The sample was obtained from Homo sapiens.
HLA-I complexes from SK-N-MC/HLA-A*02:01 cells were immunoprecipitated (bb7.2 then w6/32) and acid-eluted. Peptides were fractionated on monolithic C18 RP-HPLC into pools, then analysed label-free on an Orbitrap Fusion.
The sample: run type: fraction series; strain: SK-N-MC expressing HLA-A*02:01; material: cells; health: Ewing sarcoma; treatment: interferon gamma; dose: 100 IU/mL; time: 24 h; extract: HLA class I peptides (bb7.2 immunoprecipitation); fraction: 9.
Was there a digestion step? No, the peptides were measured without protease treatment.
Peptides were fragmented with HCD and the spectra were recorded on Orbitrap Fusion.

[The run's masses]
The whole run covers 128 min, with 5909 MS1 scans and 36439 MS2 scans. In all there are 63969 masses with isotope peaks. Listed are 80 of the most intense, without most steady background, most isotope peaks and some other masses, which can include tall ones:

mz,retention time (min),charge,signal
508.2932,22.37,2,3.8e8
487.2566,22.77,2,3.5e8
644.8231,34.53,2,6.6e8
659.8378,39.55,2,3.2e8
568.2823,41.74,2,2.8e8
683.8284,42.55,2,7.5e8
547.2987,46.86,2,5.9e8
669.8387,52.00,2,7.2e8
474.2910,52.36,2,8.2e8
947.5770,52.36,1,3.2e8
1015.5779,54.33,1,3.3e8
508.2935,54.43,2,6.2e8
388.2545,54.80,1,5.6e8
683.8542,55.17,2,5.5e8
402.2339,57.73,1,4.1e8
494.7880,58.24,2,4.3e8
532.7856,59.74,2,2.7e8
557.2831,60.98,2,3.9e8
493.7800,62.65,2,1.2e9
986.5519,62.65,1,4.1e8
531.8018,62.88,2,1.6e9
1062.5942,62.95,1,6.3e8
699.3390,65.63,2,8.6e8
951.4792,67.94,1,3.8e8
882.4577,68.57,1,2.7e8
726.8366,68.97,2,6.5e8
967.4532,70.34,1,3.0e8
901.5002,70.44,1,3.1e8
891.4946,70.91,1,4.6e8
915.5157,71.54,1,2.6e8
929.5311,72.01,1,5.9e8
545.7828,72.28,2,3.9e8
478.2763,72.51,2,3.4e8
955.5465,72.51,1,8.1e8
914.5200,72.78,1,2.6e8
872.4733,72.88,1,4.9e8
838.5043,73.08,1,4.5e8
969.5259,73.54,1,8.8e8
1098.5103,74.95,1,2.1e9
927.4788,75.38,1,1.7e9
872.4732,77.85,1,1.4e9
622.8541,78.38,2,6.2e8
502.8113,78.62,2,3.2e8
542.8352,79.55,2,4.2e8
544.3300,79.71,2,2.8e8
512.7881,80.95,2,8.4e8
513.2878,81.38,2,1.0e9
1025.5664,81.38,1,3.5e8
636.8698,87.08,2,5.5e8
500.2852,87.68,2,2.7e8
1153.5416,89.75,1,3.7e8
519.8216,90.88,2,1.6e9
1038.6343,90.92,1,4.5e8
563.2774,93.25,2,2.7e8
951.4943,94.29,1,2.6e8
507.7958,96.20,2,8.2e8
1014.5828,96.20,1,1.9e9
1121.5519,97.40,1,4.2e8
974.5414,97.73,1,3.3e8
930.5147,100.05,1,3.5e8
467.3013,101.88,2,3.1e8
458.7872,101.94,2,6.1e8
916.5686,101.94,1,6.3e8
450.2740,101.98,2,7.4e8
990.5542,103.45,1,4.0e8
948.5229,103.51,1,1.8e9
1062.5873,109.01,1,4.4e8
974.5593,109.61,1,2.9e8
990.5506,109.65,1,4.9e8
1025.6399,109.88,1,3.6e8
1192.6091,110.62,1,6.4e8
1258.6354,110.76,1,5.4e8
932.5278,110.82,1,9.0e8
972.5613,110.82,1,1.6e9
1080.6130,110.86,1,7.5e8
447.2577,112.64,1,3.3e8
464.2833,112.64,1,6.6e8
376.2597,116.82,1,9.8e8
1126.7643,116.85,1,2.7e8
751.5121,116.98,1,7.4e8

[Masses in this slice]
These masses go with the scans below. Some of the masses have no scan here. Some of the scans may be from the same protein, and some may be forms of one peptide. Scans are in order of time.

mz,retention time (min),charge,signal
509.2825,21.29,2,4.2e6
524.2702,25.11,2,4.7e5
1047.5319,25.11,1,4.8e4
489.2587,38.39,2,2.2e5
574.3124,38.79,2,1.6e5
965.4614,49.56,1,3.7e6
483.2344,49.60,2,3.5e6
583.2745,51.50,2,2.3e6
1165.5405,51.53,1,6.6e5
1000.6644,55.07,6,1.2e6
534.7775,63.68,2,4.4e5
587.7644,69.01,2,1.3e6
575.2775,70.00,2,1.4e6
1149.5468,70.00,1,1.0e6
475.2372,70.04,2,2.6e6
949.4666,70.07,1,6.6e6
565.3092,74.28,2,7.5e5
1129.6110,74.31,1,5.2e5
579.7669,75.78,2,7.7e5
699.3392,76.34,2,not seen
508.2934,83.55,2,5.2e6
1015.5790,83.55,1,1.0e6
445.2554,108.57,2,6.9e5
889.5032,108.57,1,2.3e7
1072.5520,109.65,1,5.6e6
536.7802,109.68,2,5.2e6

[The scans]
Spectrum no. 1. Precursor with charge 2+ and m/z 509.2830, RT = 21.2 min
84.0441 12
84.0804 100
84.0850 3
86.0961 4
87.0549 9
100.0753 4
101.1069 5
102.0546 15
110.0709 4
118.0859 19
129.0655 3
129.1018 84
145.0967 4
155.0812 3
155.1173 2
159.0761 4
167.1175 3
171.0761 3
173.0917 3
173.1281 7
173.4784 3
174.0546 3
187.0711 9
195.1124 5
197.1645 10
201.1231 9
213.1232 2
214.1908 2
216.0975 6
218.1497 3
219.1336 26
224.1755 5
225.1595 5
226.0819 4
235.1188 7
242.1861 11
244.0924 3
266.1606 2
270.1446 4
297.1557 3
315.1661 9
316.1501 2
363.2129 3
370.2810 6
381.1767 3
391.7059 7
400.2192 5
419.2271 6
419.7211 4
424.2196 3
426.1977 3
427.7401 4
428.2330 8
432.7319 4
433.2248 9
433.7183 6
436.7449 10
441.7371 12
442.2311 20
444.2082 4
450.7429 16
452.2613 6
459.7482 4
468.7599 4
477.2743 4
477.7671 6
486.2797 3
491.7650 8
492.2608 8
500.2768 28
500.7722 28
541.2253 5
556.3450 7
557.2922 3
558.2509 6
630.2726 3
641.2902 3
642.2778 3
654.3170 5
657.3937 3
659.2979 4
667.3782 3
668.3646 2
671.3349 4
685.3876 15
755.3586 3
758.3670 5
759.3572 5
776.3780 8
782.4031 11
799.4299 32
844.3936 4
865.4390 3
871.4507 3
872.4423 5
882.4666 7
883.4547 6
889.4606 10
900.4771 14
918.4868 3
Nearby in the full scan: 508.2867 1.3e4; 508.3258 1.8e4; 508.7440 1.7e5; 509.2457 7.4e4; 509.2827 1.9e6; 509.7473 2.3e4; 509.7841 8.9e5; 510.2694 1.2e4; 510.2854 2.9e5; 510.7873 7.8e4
Interpreted peaks:
  118.0859 y1 +V
  219.1336 y2 +T
  776.3780 y7
  889.4606 y8 +L
  242.1861 b2 +KL
  370.2810 b3 +K
  556.3450 b5 +GE
  685.3876 b6 +E
  799.4299 b7 +N
  400.2192 b7++
  900.4771 b8 +T
  450.7429 b8++
  100.0753 y1-H2O
  201.1231 y2-H2O
  315.1661 y3-H2O
  316.1501 y3-NH3
  444.2082 y4-H2O
  630.2726 y6-H2O
  758.3670 y7-H2O
  759.3572 y7-NH3
  871.4507 y8-H2O
  872.4423 y8-NH3
  224.1755 b2-H2O
  225.1595 b2-NH3
  667.3782 b6-H2O
  668.3646 b6-NH3
  782.4031 b7-NH3
  391.7059 b7-NH3++
  882.4666 b8-H2O
  883.4547 b8-NH3
  441.7371 b8-H2O++
  442.2311 b8-NH3++
  101.1069 a1
  214.1908 a2
  657.3937 a6
  500.2768 precursor-H2O++
  500.7722 precursor-NH3++
  159.0761 int GE-CO
  187.0711 int GE
  216.0975 int NT
  226.0819 int EN-H2O
  244.0924 int EN
  84.0441 imm(E-H2O)
  84.0804 imm(K-NH3)
  86.0961 imm(L/I)
  87.0549 imm(N)
  102.0546 imm(E)
Top candidate: KLKGEENTV (high, 99%)

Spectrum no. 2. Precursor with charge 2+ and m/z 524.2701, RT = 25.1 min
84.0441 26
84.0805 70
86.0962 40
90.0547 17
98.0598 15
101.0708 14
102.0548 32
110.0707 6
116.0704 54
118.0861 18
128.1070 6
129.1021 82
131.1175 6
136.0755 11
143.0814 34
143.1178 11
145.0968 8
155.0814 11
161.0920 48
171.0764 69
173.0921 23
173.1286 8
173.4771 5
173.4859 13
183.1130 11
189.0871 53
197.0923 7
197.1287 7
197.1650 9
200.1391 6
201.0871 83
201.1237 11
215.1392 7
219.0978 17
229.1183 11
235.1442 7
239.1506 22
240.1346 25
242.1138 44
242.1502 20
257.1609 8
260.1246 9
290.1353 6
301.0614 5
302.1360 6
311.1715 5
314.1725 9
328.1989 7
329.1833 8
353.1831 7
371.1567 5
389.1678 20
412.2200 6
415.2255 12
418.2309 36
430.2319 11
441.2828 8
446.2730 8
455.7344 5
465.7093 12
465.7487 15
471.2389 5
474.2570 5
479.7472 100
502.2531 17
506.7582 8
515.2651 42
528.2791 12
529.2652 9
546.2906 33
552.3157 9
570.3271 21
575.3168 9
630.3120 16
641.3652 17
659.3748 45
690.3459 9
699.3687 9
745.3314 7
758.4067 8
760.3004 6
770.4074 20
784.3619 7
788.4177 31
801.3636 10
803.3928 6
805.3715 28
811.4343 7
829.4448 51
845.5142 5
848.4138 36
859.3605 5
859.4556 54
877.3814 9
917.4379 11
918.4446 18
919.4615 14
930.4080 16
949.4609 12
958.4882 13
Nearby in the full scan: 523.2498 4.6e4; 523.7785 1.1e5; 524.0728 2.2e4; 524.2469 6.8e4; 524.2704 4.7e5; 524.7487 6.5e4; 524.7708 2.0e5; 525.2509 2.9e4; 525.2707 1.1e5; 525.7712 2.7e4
Interpreted peaks:
  90.0547 y1 +A
  219.0978 y2 +E
  290.1353 y3 +A
  418.2309 y4 +K
  546.2906 y5 +Q
  659.3748 y6 +L
  788.4177 y7 +E
  859.4556 y8 +A
  430.2319 y8++
  189.0871 b2 +ST
  260.1246 b3 +A
  389.1678 b4 +E
  502.2531 b5 +L
  630.3120 b6 +Q
  758.4067 b7 +K
  829.4448 b8 +A
  415.2255 b8++
  958.4882 b9 +E
  479.7472 b9++
  201.0871 y2-H2O
  528.2791 y5-H2O
  529.2652 y5-NH3
  641.3652 y6-H2O
  770.4074 y7-H2O
  171.0764 b2-H2O
  242.1138 b3-H2O
  371.1567 b4-H2O
  811.4343 b8-H2O
  471.2389 b9-NH3++
  161.0920 a2
  474.2570 a5
  515.2651 precursor-H2O++
  145.0968 int TA-CO
  155.0814 int TA-H2O
  173.0921 int TA
  200.1391 int KA
  242.1502 int LQ
  257.1609 int QK
  302.1360 int TAE
  311.1715 int KAE-H2O
  314.1725 int AEL
  328.1989 int QKA
  329.1833 int KAE
  441.2828 int LQKA
  84.0441 imm(E-H2O)
  84.0805 imm(K-NH3)
  86.0962 imm(L/I)
  101.0708 imm(Q)
  102.0548 imm(E)
Top candidate: STAELQKAEA (high, 99%)

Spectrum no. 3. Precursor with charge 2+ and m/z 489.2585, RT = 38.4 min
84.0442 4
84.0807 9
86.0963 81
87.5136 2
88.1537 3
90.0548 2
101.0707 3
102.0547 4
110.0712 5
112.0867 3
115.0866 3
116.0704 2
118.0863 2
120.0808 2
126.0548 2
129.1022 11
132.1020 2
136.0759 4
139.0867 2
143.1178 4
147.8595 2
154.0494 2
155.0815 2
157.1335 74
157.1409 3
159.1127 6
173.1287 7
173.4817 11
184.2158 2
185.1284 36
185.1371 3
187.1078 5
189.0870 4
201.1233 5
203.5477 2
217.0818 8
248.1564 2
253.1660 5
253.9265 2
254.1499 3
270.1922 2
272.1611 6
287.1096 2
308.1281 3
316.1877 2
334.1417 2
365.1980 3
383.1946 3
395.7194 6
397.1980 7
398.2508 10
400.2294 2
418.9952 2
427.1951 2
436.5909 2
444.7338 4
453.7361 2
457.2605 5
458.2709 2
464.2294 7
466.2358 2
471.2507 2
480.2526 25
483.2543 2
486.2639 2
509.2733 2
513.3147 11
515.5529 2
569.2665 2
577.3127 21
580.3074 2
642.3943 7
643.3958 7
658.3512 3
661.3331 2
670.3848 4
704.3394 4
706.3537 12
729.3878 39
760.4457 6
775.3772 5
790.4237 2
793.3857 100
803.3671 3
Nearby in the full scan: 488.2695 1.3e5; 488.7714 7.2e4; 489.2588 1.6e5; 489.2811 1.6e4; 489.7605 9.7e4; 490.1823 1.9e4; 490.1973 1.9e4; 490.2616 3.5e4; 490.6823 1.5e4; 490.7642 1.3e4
Interpreted peaks:
  90.0548 y1 +A
  308.1281 y3 +AM[+15.9949]
  464.2294 y4 +R
  577.3127 y5 +L
  706.3537 y6 +E
  793.3857 y7 +S
  397.1980 y7++
  453.7361 y8++ +L
  185.1284 b2 +AL
  272.1611 b3 +S
  670.3848 b6 +ELR
  444.7338 b8++ +AM[+15.9949]
  400.2294 y4-CH4SO
  513.3147 y5-CH4SO
  729.3878 y7-CH4SO
  775.3772 y7-H2O
  365.1980 y7-CH4SO++
  254.1499 b3-H2O
  383.1946 b4-H2O
  157.1335 a2
  642.3943 a6
  457.2605 precursor-CH4SO++
  480.2526 precursor-H2O++
  173.1287 int LS-CO
  189.0870 int SE-CO
  201.1233 int LS
  217.0818 int SE
  270.1922 int LR
  486.2639 int SELR
  84.0442 imm(E-H2O)
  86.0963 imm(L/I)
  102.0547 imm(E)
  112.0867 imm(R-NH3)
Top candidate: ALSELRAM[+15.9949]A (high, 99%)

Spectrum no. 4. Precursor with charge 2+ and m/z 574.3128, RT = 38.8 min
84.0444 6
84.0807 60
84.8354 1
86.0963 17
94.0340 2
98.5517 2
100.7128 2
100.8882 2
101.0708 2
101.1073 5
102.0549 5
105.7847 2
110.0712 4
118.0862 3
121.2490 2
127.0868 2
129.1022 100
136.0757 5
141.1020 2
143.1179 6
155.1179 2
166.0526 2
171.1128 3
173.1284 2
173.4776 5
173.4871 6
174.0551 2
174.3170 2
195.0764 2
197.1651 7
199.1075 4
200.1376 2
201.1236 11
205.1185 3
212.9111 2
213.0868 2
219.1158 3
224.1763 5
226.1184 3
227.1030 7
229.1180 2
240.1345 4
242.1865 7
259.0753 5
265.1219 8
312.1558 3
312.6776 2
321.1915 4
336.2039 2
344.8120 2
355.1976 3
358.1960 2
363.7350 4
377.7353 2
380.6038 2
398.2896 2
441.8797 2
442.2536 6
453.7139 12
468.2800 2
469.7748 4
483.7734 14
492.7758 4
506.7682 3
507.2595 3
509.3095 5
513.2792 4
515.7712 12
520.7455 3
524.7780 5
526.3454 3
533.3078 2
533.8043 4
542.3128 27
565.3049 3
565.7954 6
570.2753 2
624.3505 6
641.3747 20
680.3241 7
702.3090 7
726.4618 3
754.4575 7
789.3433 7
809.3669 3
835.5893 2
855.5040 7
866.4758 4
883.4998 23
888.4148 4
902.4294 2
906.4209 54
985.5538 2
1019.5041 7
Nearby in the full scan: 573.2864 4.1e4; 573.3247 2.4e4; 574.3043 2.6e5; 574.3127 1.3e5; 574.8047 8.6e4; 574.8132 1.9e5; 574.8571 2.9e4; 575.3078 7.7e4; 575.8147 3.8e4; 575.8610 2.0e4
Interpreted peaks:
  118.0862 y1 +V
  265.1219 y2 +M[+15.9949]
  242.1865 b2 +KL
  398.2896 b3 +R
  526.3454 b4 +Q
  641.3747 b5 +D
  321.1915 b5++
  754.4575 b6 +L
  377.7353 b6++
  883.4998 b7 +E
  442.2536 b7++
  515.7712 b8++ +M[+15.9949]
  201.1236 y2-CH4SO
  224.1763 b2-H2O
  624.3505 b5-NH3
  312.6776 b5-NH3++
  866.4758 b7-NH3
  506.7682 b8-H2O++
  507.2595 b8-NH3++
  101.1073 a1
  726.4618 a6
  855.5040 a7
  542.3128 precursor-CH4SO++
  565.3049 precursor-H2O++
  565.7954 precursor-NH3++
  513.2792 int LRQD
  84.0444 imm(E-H2O)
  84.0807 imm(K-NH3)
  86.0963 imm(L/I)
  101.0708 imm(Q)
  102.0549 imm(E)
Top candidate: KLRQDLEM[+15.9949]V (high, 99%)

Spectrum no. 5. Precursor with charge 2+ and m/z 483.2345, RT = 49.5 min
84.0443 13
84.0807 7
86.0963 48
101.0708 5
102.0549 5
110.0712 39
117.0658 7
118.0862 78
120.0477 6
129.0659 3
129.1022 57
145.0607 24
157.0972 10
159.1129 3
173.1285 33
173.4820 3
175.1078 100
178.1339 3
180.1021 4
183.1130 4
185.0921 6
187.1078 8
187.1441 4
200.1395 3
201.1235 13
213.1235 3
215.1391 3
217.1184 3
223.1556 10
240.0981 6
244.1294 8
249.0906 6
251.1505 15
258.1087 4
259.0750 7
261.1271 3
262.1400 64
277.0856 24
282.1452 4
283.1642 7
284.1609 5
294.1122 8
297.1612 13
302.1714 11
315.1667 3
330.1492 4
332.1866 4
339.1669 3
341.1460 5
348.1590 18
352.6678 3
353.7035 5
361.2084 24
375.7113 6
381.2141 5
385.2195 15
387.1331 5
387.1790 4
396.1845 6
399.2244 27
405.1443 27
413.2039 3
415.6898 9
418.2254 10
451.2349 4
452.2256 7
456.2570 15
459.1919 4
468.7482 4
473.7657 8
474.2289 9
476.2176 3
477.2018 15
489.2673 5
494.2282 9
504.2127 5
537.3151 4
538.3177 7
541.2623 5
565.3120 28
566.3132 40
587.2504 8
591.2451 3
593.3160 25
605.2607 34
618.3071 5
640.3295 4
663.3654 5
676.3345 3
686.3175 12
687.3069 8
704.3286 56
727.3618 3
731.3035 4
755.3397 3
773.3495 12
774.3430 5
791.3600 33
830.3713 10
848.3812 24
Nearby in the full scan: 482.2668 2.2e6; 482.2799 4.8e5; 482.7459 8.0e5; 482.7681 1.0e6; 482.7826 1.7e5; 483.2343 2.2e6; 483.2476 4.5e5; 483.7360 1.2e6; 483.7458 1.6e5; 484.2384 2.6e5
Interpreted peaks:
  118.0862 y1 +V
  175.1078 y2 +G
  262.1400 y3 +S
  361.2084 y4 +V
  489.2673 y5 +Q
  618.3071 y6 +E
  201.1235 b2 +SL
  348.1590 b3 +M[+15.9949]
  477.2018 b4 +E
  605.2607 b5 +Q
  704.3286 b6 +V
  791.3600 b7 +S
  848.3812 b8 +G
  157.0972 y2-H2O
  244.1294 y3-H2O
  183.1130 b2-H2O
  284.1609 b3-CH4SO
  330.1492 b3-H2O
  413.2039 b4-CH4SO
  459.1919 b4-H2O
  541.2623 b5-CH4SO
  587.2504 b5-H2O
  640.3295 b6-CH4SO
  686.3175 b6-H2O
  687.3069 b6-NH3
  727.3618 b7-CH4SO
  773.3495 b7-H2O
  830.3713 b8-H2O
  173.1285 a2
  676.3345 a6
  451.2349 precursor-CH4SO++
  474.2289 precursor-H2O++
  117.0658 int SG-CO
  145.0607 int SG
  159.1129 int VS-CO
  187.1078 int VS
  240.0981 int EQ-H2O
  249.0906 int M[+15.9949]E-CO
  258.1087 int EQ
  259.0750 int M[+15.9949]E-H2O
  261.1271 int LM[+15.9949]
  277.0856 int M[+15.9949]E
  315.1667 int QVS
  387.1331 int M[+15.9949]EQ-H2O
  405.1443 int M[+15.9949]EQ
  504.2127 int M[+15.9949]EQV
  84.0443 imm(E-H2O)
  86.0963 imm(L/I)
  101.0708 imm(Q)
  102.0549 imm(E)
Top candidate: SLM[+15.9949]EQVSGV (high, 99%)
Apparently also in the isolation window: HLSNIPPSV, charge 2, m/z 482.27; its peaks: b2 251.1505, y3 302.1714, y4 399.2244, b4 452.2256, b5 565.3120

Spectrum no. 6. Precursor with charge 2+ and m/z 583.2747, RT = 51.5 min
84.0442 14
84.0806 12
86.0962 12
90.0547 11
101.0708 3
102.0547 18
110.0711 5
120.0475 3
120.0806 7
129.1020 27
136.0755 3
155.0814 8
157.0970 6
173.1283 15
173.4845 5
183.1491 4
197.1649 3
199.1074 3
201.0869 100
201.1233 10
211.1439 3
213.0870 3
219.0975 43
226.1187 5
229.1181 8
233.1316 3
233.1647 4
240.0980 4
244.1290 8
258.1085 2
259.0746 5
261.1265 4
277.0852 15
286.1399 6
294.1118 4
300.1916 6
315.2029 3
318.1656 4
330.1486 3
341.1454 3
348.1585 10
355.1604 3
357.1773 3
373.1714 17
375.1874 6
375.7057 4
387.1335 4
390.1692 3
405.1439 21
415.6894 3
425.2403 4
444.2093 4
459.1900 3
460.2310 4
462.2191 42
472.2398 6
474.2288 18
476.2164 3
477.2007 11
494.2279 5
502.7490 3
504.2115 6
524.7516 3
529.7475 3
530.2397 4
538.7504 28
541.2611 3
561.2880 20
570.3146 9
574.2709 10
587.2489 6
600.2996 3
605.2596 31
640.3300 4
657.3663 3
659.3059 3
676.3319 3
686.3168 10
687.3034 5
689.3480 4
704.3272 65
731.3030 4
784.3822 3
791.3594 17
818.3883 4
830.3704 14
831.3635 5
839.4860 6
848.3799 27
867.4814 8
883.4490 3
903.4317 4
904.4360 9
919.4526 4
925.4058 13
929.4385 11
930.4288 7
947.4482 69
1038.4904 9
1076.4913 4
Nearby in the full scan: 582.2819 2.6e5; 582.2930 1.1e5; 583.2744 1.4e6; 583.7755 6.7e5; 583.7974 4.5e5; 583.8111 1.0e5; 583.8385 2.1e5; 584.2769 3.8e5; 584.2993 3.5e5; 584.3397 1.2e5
Against scan 5, the neutral mass is about 200.08 Da heavier. Recurring here: scan 5's b2, b3, b4, b5, b6, b7 and b8. Shifted by that mass: that scan's y1 to 318.1656 (y3 here), y2 to 375.1874 (y4 here), y3 to 462.2191 (y5 here), y4 to 561.2880 (y6 here), y5 to 689.3480 (y7 here).
Interpreted peaks:
  90.0547 y1 +A
  219.0975 y2 +E
  318.1656 y3 +V
  375.1874 y4 +G
  462.2191 y5 +S
  561.2880 y6 +V
  689.3480 y7 +Q
  818.3883 y8 +E
  201.1233 b2 +SL
  348.1585 b3 +M[+15.9949]
  477.2007 b4 +E
  605.2596 b5 +Q
  704.3272 b6 +V
  791.3594 b7 +S
  848.3799 b8 +G
  947.4482 b9 +V
  1076.4913 b10 +E
  201.0869 y2-H2O
  357.1773 y4-H2O
  444.2093 y5-H2O
  330.1486 b3-H2O
  459.1900 b4-H2O
  541.2611 b5-CH4SO
  587.2489 b5-H2O
  640.3300 b6-CH4SO
  686.3168 b6-H2O
  687.3034 b6-NH3
  784.3822 b8-CH4SO
  830.3704 b8-H2O
  883.4490 b9-CH4SO
  929.4385 b9-H2O
  930.4288 b9-NH3
  173.1283 a2
  676.3319 a6
  919.4526 a9
  574.2709 precursor-H2O++
  129.1020 int GV-CO
  157.0970 int GV
  226.1187 int VSG-H2O
  229.1181 int VE
  233.1316 int LM[+15.9949]-CO
  240.0980 int EQ-H2O
  244.1290 int VSG
  258.1085 int EQ
  259.0746 int M[+15.9949]E-H2O
  261.1265 int LM[+15.9949]
  277.0852 int M[+15.9949]E
  286.1399 int GVE
  373.1714 int SGVE
  387.1335 int M[+15.9949]EQ-H2O
  390.1692 int LM[+15.9949]E
  405.1439 int M[+15.9949]EQ
  504.2115 int M[+15.9949]EQV
  84.0442 imm(E-H2O)
  86.0962 imm(L/I)
  101.0708 imm(Q)
  102.0547 imm(E)
Top candidate: SLM[+15.9949]EQVSGVEA (high, 99%)

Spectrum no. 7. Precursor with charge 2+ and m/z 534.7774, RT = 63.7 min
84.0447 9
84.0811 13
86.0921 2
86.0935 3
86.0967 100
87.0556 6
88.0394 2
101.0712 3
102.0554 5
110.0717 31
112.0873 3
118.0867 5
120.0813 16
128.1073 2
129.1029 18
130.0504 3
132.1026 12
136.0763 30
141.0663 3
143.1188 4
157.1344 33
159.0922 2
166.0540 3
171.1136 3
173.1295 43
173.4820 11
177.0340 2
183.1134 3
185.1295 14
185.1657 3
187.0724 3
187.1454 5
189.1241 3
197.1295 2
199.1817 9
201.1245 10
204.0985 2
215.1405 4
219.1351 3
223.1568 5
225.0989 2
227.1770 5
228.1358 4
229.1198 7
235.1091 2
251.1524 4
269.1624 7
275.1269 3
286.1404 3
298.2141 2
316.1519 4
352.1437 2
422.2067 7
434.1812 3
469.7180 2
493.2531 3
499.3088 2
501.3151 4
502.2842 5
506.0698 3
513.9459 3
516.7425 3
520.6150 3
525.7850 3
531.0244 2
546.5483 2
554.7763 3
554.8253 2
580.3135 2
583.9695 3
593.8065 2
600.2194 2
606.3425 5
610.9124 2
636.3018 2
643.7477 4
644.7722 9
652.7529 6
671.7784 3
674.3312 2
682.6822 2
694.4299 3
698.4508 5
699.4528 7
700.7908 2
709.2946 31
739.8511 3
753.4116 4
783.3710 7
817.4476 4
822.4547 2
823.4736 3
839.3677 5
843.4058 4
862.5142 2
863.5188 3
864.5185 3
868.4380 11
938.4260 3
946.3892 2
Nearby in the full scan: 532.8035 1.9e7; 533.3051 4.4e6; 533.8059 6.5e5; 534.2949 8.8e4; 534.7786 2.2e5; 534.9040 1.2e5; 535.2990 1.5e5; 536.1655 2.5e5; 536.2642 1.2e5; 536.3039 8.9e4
Interpreted peaks:
  132.1026 y1 +L
  269.1624 y2 +H
  493.2531 y4 +SH
  606.3425 y5 +L
  753.4116 y6 +F
  868.4380 y7 +D
  201.1245 b2 +SI
  316.1519 b3 +D
  251.1524 y2-H2O
  183.1134 b2-H2O
  173.1295 a2
  86.0967 imm(L/I)
  88.0394 imm(D)
  110.0717 imm(H)
  120.0813 imm(F)
Top candidate: SIDFLSHHL (high, 99%)

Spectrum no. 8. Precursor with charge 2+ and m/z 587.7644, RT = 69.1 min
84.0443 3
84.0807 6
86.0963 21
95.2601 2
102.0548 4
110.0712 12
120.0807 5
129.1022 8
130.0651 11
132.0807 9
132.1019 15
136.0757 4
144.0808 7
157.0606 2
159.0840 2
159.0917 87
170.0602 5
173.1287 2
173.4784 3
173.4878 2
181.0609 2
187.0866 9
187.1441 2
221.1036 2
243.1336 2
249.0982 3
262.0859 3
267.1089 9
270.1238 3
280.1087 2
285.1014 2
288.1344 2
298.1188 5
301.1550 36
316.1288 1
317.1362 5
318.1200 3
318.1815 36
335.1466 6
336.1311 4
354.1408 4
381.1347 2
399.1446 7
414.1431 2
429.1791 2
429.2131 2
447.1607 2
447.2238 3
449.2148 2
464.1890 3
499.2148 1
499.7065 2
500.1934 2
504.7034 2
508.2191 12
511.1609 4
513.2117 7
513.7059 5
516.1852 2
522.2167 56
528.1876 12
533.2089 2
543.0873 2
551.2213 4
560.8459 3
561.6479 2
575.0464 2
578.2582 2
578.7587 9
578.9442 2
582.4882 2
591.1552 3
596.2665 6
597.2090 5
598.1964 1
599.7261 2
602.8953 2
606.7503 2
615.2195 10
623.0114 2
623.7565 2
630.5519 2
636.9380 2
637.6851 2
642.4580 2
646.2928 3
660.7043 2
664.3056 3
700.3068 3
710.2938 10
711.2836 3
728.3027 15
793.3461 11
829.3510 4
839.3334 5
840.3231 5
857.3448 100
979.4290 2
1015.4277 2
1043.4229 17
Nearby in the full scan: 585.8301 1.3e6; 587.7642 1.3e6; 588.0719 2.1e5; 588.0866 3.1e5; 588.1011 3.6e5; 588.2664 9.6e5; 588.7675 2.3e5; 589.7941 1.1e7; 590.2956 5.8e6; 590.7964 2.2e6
Interpreted peaks:
  132.1019 y1 +L
  318.1815 y2 +W
  447.2238 y3 +E
  262.0859 b2 +NM[+15.9949]
  399.1446 b3 +H
  528.1876 b4 +E
  615.2195 b5 +S
  728.3027 b6 +L
  857.3448 b7 +E
  429.1791 b7++
  1043.4229 b8 +W
  522.2167 b8++
  429.2131 y3-H2O
  335.1466 b3-CH4SO
  381.1347 b3-H2O
  464.1890 b4-CH4SO
  511.1609 b4-NH3
  551.2213 b5-CH4SO
  597.2090 b5-H2O
  598.1964 b5-NH3
  664.3056 b6-CH4SO
  710.2938 b6-H2O
  711.2836 b6-NH3
  793.3461 b7-CH4SO
  839.3334 b7-H2O
  840.3231 b7-NH3
  979.4290 b8-CH4SO
  513.2117 b8-H2O++
  513.7059 b8-NH3++
  500.1934 a4
  700.3068 a6
  829.3510 a7
  1015.4277 a8
  578.7587 precursor-H2O++
  243.1336 int LE
  249.0982 int HE-H2O
  267.1089 int HE
  285.1014 int M[+15.9949]H
  288.1344 int EW-CO
  298.1188 int EW-H2O
  316.1288 int EW
  336.1311 int HES-H2O
  354.1408 int HES
  414.1431 int M[+15.9949]HE
  84.0443 imm(E-H2O)
  86.0963 imm(L/I)
  102.0548 imm(E)
  110.0712 imm(H)
  159.0917 imm(W)
Top candidate: NM[+15.9949]HESLEWL (high, 99%)

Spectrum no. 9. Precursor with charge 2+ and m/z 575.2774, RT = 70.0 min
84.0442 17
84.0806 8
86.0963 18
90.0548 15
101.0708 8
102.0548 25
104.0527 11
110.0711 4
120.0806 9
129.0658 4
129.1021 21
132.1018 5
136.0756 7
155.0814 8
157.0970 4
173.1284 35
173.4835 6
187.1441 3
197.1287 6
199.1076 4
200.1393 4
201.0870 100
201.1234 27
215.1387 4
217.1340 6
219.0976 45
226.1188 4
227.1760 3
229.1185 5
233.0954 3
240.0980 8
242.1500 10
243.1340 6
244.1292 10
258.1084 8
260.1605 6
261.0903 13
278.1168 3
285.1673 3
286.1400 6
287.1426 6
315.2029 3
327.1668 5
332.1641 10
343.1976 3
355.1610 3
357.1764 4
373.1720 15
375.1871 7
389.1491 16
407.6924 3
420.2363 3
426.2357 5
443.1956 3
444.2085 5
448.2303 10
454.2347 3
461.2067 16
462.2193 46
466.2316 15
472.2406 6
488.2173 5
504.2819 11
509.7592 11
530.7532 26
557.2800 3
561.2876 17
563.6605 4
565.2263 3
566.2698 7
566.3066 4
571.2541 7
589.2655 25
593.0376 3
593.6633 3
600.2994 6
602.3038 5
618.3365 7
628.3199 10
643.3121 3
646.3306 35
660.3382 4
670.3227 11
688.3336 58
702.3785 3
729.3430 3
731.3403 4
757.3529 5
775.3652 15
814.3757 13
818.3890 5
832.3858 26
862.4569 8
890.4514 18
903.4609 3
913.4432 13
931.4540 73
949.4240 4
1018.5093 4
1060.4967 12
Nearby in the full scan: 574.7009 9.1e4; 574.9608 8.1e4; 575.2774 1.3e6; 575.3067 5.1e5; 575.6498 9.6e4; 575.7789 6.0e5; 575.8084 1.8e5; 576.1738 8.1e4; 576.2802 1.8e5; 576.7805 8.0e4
Against scan 6, this peptide measures about 15.99 Da lighter. Recurring here: that scan's b2, y1, y2, y4, y5, y6 and y8. Shifted by that mass: that scan's b3 to 332.1641, b4 to 461.2067, b5 to 589.2655, b6 to 688.3336, b7 to 775.3652.
Interpreted peaks:
  90.0548 y1 +A
  219.0976 y2 +E
  375.1871 y4 +GV
  462.2193 y5 +S
  561.2876 y6 +V
  818.3890 y8 +EQ
  949.4240 y9 +M
  201.1234 b2 +SL
  332.1641 b3 +M
  461.2067 b4 +E
  589.2655 b5 +Q
  688.3336 b6 +V
  775.3652 b7 +S
  832.3858 b8 +G
  931.4540 b9 +V
  1060.4967 b10 +E
  201.0870 y2-H2O
  357.1764 y4-H2O
  444.2085 y5-H2O
  443.1956 b4-H2O
  571.2541 b5-H2O
  670.3227 b6-H2O
  757.3529 b7-H2O
  814.3757 b8-H2O
  913.4432 b9-H2O
  173.1284 a2
  660.3382 a6
  903.4609 a9
  566.2698 precursor-H2O++
  129.1021 int GV-CO
  157.0970 int GV
  226.1188 int VSG-H2O
  229.1185 int VE
  233.0954 int ME-CO
  240.0980 int EQ-H2O
  244.1292 int VSG
  258.1084 int EQ
  261.0903 int ME
  286.1400 int GVE
  343.1976 int VSGV
  373.1720 int SGVE
  389.1491 int MEQ
  488.2173 int MEQV
  84.0442 imm(E-H2O)
  86.0963 imm(L/I)
  101.0708 imm(Q)
  102.0548 imm(E)
  104.0527 imm(M)
Top candidate: SLMEQVSGVEA (high, 99%)
Apparently also in the isolation window: RQYPTPFQL, charge 2, m/z 575.31; its peaks: y1 132.1018, y2 260.1605, b2 285.1673, b3 448.2303, y4 504.2819, b5 646.3306, y6 702.3785, b7 890.4514, b8 1018.5093

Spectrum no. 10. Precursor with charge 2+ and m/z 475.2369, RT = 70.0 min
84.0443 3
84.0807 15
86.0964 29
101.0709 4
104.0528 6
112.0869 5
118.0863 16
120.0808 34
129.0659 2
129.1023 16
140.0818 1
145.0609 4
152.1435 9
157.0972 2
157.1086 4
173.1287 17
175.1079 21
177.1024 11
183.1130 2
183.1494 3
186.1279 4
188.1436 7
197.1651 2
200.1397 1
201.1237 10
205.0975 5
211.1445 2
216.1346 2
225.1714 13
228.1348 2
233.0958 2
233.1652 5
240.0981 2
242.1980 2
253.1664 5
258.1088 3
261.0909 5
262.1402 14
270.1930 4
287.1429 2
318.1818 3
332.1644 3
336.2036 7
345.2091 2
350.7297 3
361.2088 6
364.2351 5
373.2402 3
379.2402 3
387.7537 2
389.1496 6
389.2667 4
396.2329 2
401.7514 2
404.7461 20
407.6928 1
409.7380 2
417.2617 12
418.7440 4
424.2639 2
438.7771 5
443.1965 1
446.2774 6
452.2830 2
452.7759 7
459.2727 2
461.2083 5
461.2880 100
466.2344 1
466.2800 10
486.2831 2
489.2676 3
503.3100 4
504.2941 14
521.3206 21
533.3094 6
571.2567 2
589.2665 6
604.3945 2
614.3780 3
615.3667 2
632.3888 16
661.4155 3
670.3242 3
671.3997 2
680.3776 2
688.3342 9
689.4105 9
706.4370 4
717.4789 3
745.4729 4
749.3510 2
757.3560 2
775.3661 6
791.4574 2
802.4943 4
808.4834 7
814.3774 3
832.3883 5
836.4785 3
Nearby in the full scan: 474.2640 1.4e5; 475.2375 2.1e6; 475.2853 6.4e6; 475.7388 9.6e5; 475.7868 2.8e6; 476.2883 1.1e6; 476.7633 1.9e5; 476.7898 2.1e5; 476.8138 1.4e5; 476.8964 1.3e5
Against scan 5, the neutral mass is about 16.00 Da lighter. Recurring here: scan 5's b2, y1, y2, y3, y4 and y5. Moved by the same mass: that scan's b3 to 332.1644, b4 to 461.2083, b5 to 589.2665, b6 to 688.3342, b7 to 775.3661.
Interpreted peaks:
  118.0863 y1 +V
  175.1079 y2 +G
  262.1402 y3 +S
  361.2088 y4 +V
  489.2676 y5 +Q
  749.3510 y7 +ME
  201.1237 b2 +SL
  332.1644 b3 +M
  461.2083 b4 +E
  589.2665 b5 +Q
  688.3342 b6 +V
  775.3661 b7 +S
  832.3883 b8 +G
  157.0972 y2-H2O
  183.1130 b2-H2O
  443.1965 b4-H2O
  571.2567 b5-H2O
  670.3242 b6-H2O
  757.3560 b7-H2O
  814.3774 b8-H2O
  173.1287 a2
  466.2344 precursor-H2O++
  389.1496 int MEQ
  84.0443 imm(E-H2O)
  86.0964 imm(L/I)
  101.0709 imm(Q)
  104.0528 imm(M)
Top candidate: SLMEQVSGV (high, 99%)

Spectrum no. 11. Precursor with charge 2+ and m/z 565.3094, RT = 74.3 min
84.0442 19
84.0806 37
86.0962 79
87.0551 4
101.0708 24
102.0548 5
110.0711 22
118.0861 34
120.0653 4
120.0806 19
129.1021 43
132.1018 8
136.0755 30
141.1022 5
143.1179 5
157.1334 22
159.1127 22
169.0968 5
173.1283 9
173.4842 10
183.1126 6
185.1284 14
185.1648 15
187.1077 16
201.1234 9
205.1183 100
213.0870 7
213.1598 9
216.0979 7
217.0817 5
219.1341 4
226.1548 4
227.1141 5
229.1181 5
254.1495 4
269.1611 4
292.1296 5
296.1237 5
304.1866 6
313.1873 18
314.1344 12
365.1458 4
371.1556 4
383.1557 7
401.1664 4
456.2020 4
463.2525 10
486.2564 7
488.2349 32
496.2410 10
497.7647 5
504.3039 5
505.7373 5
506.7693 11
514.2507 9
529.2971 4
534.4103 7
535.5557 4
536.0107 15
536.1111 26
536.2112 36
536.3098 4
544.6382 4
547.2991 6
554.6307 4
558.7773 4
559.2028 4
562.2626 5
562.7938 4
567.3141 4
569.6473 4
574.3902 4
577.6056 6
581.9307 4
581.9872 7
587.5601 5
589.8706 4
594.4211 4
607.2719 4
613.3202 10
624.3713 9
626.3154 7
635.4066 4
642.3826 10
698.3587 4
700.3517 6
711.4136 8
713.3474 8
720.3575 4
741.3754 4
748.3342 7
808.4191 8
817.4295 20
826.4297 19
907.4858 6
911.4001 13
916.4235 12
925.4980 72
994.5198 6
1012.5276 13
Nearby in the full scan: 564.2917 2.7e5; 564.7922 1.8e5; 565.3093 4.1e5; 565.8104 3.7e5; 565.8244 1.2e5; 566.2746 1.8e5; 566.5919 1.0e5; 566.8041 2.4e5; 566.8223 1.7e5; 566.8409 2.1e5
Interpreted peaks:
  118.0861 y1 +V
  205.1183 y2 +S
  304.1866 y3 +V
  504.3039 y5 +SL
  817.4295 y8 +PDT
  185.1284 b2 +AI
  313.1873 b3 +Q
  626.3154 b6 +PDT
  713.3474 b7 +S
  826.4297 b8 +L
  925.4980 b9 +V
  1012.5276 b10 +S
  187.1077 y2-H2O
  808.4191 b8-H2O
  907.4858 b9-H2O
  994.5198 b10-H2O
  157.1334 a2
  296.1237 int PDT-H2O
  314.1344 int PDT
  401.1664 int PDTS
  514.2507 int PDTSL
  613.3202 int PDTSLV
  84.0442 imm(Q-NH3)
  86.0962 imm(L/I)
  101.0708 imm(Q)
Top candidate: AIQPDTSLVSV (high, 99%)

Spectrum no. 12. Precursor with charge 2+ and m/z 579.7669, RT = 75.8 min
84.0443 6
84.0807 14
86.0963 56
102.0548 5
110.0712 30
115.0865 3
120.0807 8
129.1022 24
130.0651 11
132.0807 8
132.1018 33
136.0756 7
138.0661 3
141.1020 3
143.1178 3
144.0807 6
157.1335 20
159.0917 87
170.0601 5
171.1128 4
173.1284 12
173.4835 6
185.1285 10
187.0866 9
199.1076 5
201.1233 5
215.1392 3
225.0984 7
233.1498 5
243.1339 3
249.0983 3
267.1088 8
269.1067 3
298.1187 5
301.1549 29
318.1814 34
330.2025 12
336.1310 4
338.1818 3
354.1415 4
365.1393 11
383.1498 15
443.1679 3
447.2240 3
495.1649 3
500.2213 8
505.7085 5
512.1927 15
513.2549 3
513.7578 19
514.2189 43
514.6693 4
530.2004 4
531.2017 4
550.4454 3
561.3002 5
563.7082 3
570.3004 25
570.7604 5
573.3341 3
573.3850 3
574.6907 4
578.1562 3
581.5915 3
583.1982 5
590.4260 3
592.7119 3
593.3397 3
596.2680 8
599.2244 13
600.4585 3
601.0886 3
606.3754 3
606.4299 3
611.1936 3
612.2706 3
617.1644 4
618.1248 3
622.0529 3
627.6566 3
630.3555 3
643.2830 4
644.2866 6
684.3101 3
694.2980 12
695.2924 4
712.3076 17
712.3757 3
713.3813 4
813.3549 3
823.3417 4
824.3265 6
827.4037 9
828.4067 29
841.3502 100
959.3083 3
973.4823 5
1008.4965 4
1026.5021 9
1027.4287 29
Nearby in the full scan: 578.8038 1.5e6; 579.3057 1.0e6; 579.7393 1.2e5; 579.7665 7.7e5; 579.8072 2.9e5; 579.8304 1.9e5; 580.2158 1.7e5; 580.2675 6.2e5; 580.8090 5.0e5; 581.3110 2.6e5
Relative to scan 8, the neutral mass is about 16.00 Da lighter. The peaks in common include scan 8's y1, y2 and y3. Moved by the same mass: that scan's b3 to 383.1498, b4 to 512.1927, b5 to 599.2244, b6 to 712.3076, b7 to 841.3502.
Interpreted peaks:
  132.1018 y1 +L
  318.1814 y2 +W
  447.2240 y3 +E
  383.1498 b3 +NMH
  512.1927 b4 +E
  599.2244 b5 +S
  712.3076 b6 +L
  841.3502 b7 +E
  1027.4287 b8 +W
  514.2189 b8++
  365.1393 b3-H2O
  495.1649 b4-NH3
  694.2980 b6-H2O
  823.3417 b7-H2O
  824.3265 b7-NH3
  505.7085 b8-NH3++
  684.3101 a6
  813.3549 a7
  570.7604 precursor-H2O++
  173.1284 int SL-CO
  201.1233 int SL
  215.1392 int LE-CO
  243.1339 int LE
  249.0983 int HE-H2O
  267.1088 int HE
  269.1067 int MH
  336.1310 int HES-H2O
  354.1415 int HES
  84.0443 imm(E-H2O)
  86.0963 imm(L/I)
  102.0548 imm(E)
  110.0712 imm(H)
  159.0917 imm(W)
Top candidate: NMHESLEWL (high, 99%)

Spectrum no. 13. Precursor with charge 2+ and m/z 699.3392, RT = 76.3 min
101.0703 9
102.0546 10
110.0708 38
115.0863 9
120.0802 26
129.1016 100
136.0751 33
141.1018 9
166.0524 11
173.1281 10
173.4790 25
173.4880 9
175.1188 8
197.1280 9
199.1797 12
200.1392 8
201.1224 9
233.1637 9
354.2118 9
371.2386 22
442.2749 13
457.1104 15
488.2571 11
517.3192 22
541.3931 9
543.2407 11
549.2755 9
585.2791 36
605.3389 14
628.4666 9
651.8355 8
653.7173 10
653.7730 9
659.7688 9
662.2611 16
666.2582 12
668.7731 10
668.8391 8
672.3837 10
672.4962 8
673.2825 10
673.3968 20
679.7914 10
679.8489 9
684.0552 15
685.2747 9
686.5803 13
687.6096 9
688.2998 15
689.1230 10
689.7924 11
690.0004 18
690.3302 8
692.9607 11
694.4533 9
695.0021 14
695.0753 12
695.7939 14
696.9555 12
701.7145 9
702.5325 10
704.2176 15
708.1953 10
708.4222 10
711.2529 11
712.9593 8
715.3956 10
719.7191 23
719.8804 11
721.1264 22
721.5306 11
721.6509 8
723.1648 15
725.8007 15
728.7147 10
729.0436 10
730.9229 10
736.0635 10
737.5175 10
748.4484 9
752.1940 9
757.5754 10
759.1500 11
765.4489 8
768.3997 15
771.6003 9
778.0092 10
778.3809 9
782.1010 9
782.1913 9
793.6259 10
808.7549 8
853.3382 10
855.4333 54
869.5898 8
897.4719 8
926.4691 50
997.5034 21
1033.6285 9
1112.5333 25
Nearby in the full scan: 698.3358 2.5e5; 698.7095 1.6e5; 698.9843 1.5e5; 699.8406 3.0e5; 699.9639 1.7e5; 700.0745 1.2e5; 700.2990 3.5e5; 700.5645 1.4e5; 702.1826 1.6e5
Interpreted peaks: no ion series assigned
Top candidate: no peptide assigned

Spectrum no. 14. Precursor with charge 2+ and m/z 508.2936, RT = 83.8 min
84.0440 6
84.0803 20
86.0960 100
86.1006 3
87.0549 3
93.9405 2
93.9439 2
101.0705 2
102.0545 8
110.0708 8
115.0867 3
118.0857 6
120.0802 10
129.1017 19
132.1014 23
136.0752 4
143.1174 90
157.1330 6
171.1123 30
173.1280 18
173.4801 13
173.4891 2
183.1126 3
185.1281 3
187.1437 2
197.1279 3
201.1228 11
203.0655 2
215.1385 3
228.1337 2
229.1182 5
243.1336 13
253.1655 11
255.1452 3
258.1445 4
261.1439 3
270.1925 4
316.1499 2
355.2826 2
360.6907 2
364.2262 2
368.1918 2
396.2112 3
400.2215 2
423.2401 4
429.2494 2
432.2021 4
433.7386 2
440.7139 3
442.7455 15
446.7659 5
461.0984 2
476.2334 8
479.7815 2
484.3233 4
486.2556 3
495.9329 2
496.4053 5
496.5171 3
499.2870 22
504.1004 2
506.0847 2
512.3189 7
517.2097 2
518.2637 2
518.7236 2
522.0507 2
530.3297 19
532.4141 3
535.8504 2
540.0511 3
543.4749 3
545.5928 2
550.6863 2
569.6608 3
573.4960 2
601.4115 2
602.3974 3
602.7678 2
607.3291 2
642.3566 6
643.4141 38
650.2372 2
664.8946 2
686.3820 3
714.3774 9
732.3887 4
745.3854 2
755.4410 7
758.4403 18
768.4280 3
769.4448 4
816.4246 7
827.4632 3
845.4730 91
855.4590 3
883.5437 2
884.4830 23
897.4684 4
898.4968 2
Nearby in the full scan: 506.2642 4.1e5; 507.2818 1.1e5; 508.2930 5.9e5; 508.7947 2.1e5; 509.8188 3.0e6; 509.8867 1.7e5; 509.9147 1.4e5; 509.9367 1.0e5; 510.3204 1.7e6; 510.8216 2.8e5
Interpreted peaks:
  132.1014 y1 +L
  261.1439 y2 +E
  530.3297 y4 +RL
  643.4141 y5 +L
  758.4403 y6 +D
  845.4730 y7 +S
  423.2401 y7++
  479.7815 y8++ +L
  171.1123 b2 +GL
  258.1445 b3 +S
  486.2556 b5 +DL
  642.3566 b6 +R
  755.4410 b7 +L
  884.4830 b8 +E
  442.7455 b8++
  243.1336 y2-H2O
  512.3189 y4-H2O
  827.4632 y7-H2O
  433.7386 b8-H2O++
  143.1174 a2
  499.2870 precursor-H2O++
  173.1280 int LS-CO
  183.1126 int LS-H2O
  201.1228 int LS
  203.0655 int SD
  229.1182 int DL
  270.1925 int LR
  316.1499 int LSD
  84.0440 imm(E-H2O)
  86.0960 imm(L/I)
  102.0545 imm(E)
Top candidate: GLSDLRLEL (high, 99%)

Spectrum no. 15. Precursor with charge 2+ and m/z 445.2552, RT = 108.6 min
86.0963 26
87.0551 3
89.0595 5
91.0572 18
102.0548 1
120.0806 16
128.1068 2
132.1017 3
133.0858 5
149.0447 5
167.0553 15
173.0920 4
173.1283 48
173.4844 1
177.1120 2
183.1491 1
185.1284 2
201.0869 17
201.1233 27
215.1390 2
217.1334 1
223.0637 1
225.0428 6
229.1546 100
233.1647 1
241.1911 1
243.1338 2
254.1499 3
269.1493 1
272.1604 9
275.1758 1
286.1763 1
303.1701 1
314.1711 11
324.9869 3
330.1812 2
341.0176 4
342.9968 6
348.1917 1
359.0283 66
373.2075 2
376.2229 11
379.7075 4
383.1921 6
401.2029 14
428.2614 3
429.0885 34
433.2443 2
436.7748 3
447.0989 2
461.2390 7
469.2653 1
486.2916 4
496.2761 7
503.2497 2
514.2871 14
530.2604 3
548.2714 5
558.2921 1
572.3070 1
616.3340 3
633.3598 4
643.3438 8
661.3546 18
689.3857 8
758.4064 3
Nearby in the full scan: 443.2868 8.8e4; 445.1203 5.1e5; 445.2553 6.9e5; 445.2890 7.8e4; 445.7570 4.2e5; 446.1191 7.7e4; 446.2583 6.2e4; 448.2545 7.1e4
Interpreted peaks:
  132.1017 y1 +L
  229.1546 y2 +P
  376.2229 y3 +F
  689.3857 y6 +AEI
  201.1233 b2 +SL
  272.1604 b3 +A
  401.2029 b4 +E
  514.2871 b5 +I
  661.3546 b6 +F
  758.4064 b7 +P
  254.1499 b3-H2O
  383.1921 b4-H2O
  496.2761 b5-H2O
  643.3438 b6-H2O
  173.1283 a2
  373.2075 a4
  486.2916 a5
  633.3598 a6
  173.0920 int AE-CO
  185.1284 int LA
  201.0869 int AE
  215.1390 int EI-CO
  243.1338 int EI
  314.1711 int LAE
  461.2390 int AEIF
  86.0963 imm(L/I)
  102.0548 imm(E)
  120.0806 imm(F)
Top candidate: SLAEIFPL (high, 99%)

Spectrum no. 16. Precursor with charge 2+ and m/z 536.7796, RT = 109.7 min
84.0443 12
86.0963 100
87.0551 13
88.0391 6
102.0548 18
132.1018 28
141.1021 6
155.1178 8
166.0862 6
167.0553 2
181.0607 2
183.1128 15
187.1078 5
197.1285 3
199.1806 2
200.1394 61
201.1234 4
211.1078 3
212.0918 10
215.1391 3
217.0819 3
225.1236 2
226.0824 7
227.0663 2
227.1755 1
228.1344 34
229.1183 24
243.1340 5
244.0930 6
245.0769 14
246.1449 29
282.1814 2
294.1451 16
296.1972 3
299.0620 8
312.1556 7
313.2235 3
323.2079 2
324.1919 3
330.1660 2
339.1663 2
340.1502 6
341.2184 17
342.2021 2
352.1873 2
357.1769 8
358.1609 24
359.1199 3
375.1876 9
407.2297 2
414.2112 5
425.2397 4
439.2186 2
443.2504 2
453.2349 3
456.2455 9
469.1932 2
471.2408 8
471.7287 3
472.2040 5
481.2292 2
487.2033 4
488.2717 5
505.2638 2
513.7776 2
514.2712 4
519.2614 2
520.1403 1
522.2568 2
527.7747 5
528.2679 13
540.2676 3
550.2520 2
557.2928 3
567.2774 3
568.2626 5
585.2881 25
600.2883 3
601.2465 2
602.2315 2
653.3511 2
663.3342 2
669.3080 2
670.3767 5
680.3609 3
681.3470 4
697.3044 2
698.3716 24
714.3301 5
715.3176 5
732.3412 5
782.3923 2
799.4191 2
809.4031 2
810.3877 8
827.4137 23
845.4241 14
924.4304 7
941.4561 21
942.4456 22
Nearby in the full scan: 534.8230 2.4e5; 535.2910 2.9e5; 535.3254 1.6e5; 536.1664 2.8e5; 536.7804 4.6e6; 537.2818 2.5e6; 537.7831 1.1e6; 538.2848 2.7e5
Interpreted peaks:
  132.1018 y1 +I
  246.1449 y2 +N
  375.1876 y3 +E
  488.2717 y4 +I
  732.3412 y6 +DE
  845.4241 y7 +L
  228.1344 b2 +NL
  341.2184 b3 +L
  456.2455 b4 +D
  585.2881 b5 +E
  698.3716 b6 +I
  827.4137 b7 +E
  941.4561 b8 +N
  229.1183 y2-NH3
  357.1769 y3-H2O
  358.1609 y3-NH3
  471.2408 y4-NH3
  600.2883 y5-NH3
  714.3301 y6-H2O
  715.3176 y6-NH3
  211.1078 b2-NH3
  323.2079 b3-H2O
  324.1919 b3-NH3
  439.2186 b4-NH3
  567.2774 b5-H2O
  568.2626 b5-NH3
  680.3609 b6-H2O
  681.3470 b6-NH3
  809.4031 b7-H2O
  810.3877 b7-NH3
  924.4304 b8-NH3
  87.0551 a1
  200.1394 a2
  313.2235 a3
  557.2928 a5
  670.3767 a6
  799.4191 a7
  527.7747 precursor-H2O++
  528.2679 precursor-NH3++
  199.1806 int LL-CO
  215.1391 int EI-CO
  217.0819 int DE-CO
  225.1236 int EI-H2O
  226.0824 int EN-H2O
  227.0663 int DE-H2O
  227.1755 int LL
  243.1340 int EI
  244.0930 int EN
  245.0769 int DE
  342.2021 int LLD
  487.2033 int DEIE
  84.0443 imm(E-H2O)
  86.0963 imm(L/I)
  88.0391 imm(D)
  102.0548 imm(E)
Top candidate: NLLDEIENI (high, 99%)

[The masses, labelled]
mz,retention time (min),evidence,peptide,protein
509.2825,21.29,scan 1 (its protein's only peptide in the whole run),KLKGEENTV,ACTR6 (rests on one peptide)
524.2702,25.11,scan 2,STAELQKAEA,ABCC1
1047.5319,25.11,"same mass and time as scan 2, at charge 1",STAELQKAEA,ABCC1
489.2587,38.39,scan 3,ALSELRAM[+15.9949]A,TIGAR
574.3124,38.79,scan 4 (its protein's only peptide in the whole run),KLRQDLEM[+15.9949]V,CENPK (rests on one peptide)
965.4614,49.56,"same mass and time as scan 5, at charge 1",SLM[+15.9949]EQVSGV,IRS2
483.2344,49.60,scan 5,SLM[+15.9949]EQVSGV,IRS2
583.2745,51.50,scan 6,SLM[+15.9949]EQVSGVEA,IRS2
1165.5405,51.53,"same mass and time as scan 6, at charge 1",SLM[+15.9949]EQVSGVEA,IRS2
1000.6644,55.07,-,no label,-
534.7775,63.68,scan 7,SIDFLSHHL,IRS2
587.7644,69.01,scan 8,NM[+15.9949]HESLEWL,EXOC4
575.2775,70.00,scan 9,SLMEQVSGVEA,IRS2
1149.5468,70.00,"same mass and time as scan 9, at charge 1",SLMEQVSGVEA,IRS2
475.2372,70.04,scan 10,SLMEQVSGV,IRS2
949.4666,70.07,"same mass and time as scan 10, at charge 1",SLMEQVSGV,IRS2
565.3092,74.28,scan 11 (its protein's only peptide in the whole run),AIQPDTSLVSV,NFS1 (rests on one peptide)
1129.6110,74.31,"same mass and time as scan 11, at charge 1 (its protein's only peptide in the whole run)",AIQPDTSLVSV,NFS1 (rests on one peptide)
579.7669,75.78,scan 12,NMHESLEWL,EXOC4
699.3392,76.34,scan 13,no label,-
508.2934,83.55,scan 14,GLSDLRLEL,EXOC4
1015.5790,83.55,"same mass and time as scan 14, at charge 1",GLSDLRLEL,EXOC4
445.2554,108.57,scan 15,SLAEIFPL,TIGAR
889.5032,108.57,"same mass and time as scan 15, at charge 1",SLAEIFPL,TIGAR
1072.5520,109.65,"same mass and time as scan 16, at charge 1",NLLDEIENI,EXOC4
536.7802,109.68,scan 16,NLLDEIENI,EXOC4

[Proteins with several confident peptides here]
- Scans 3 and 15: 2 peptides of Fructose-2,6-bisphosphatase TIGAR (TIGAR, Q9NQ88). These scans cover residues 99-107 and 165-172 of its 270 residues.
- Scans 5, 6, 7, 9 and 10: 3 peptides of Insulin receptor substrate 2 (IRS2, Q9Y4H2). These scans cover residues 1109-1119 and 1322-1330 of its 1338 residues.
- Scans 8, 12, 14 and 16: 3 peptides of Exocyst complex component 4 (EXOC4, Q96A65). These scans cover residues 126-134, 173-181 and 712-720 of its 974 residues.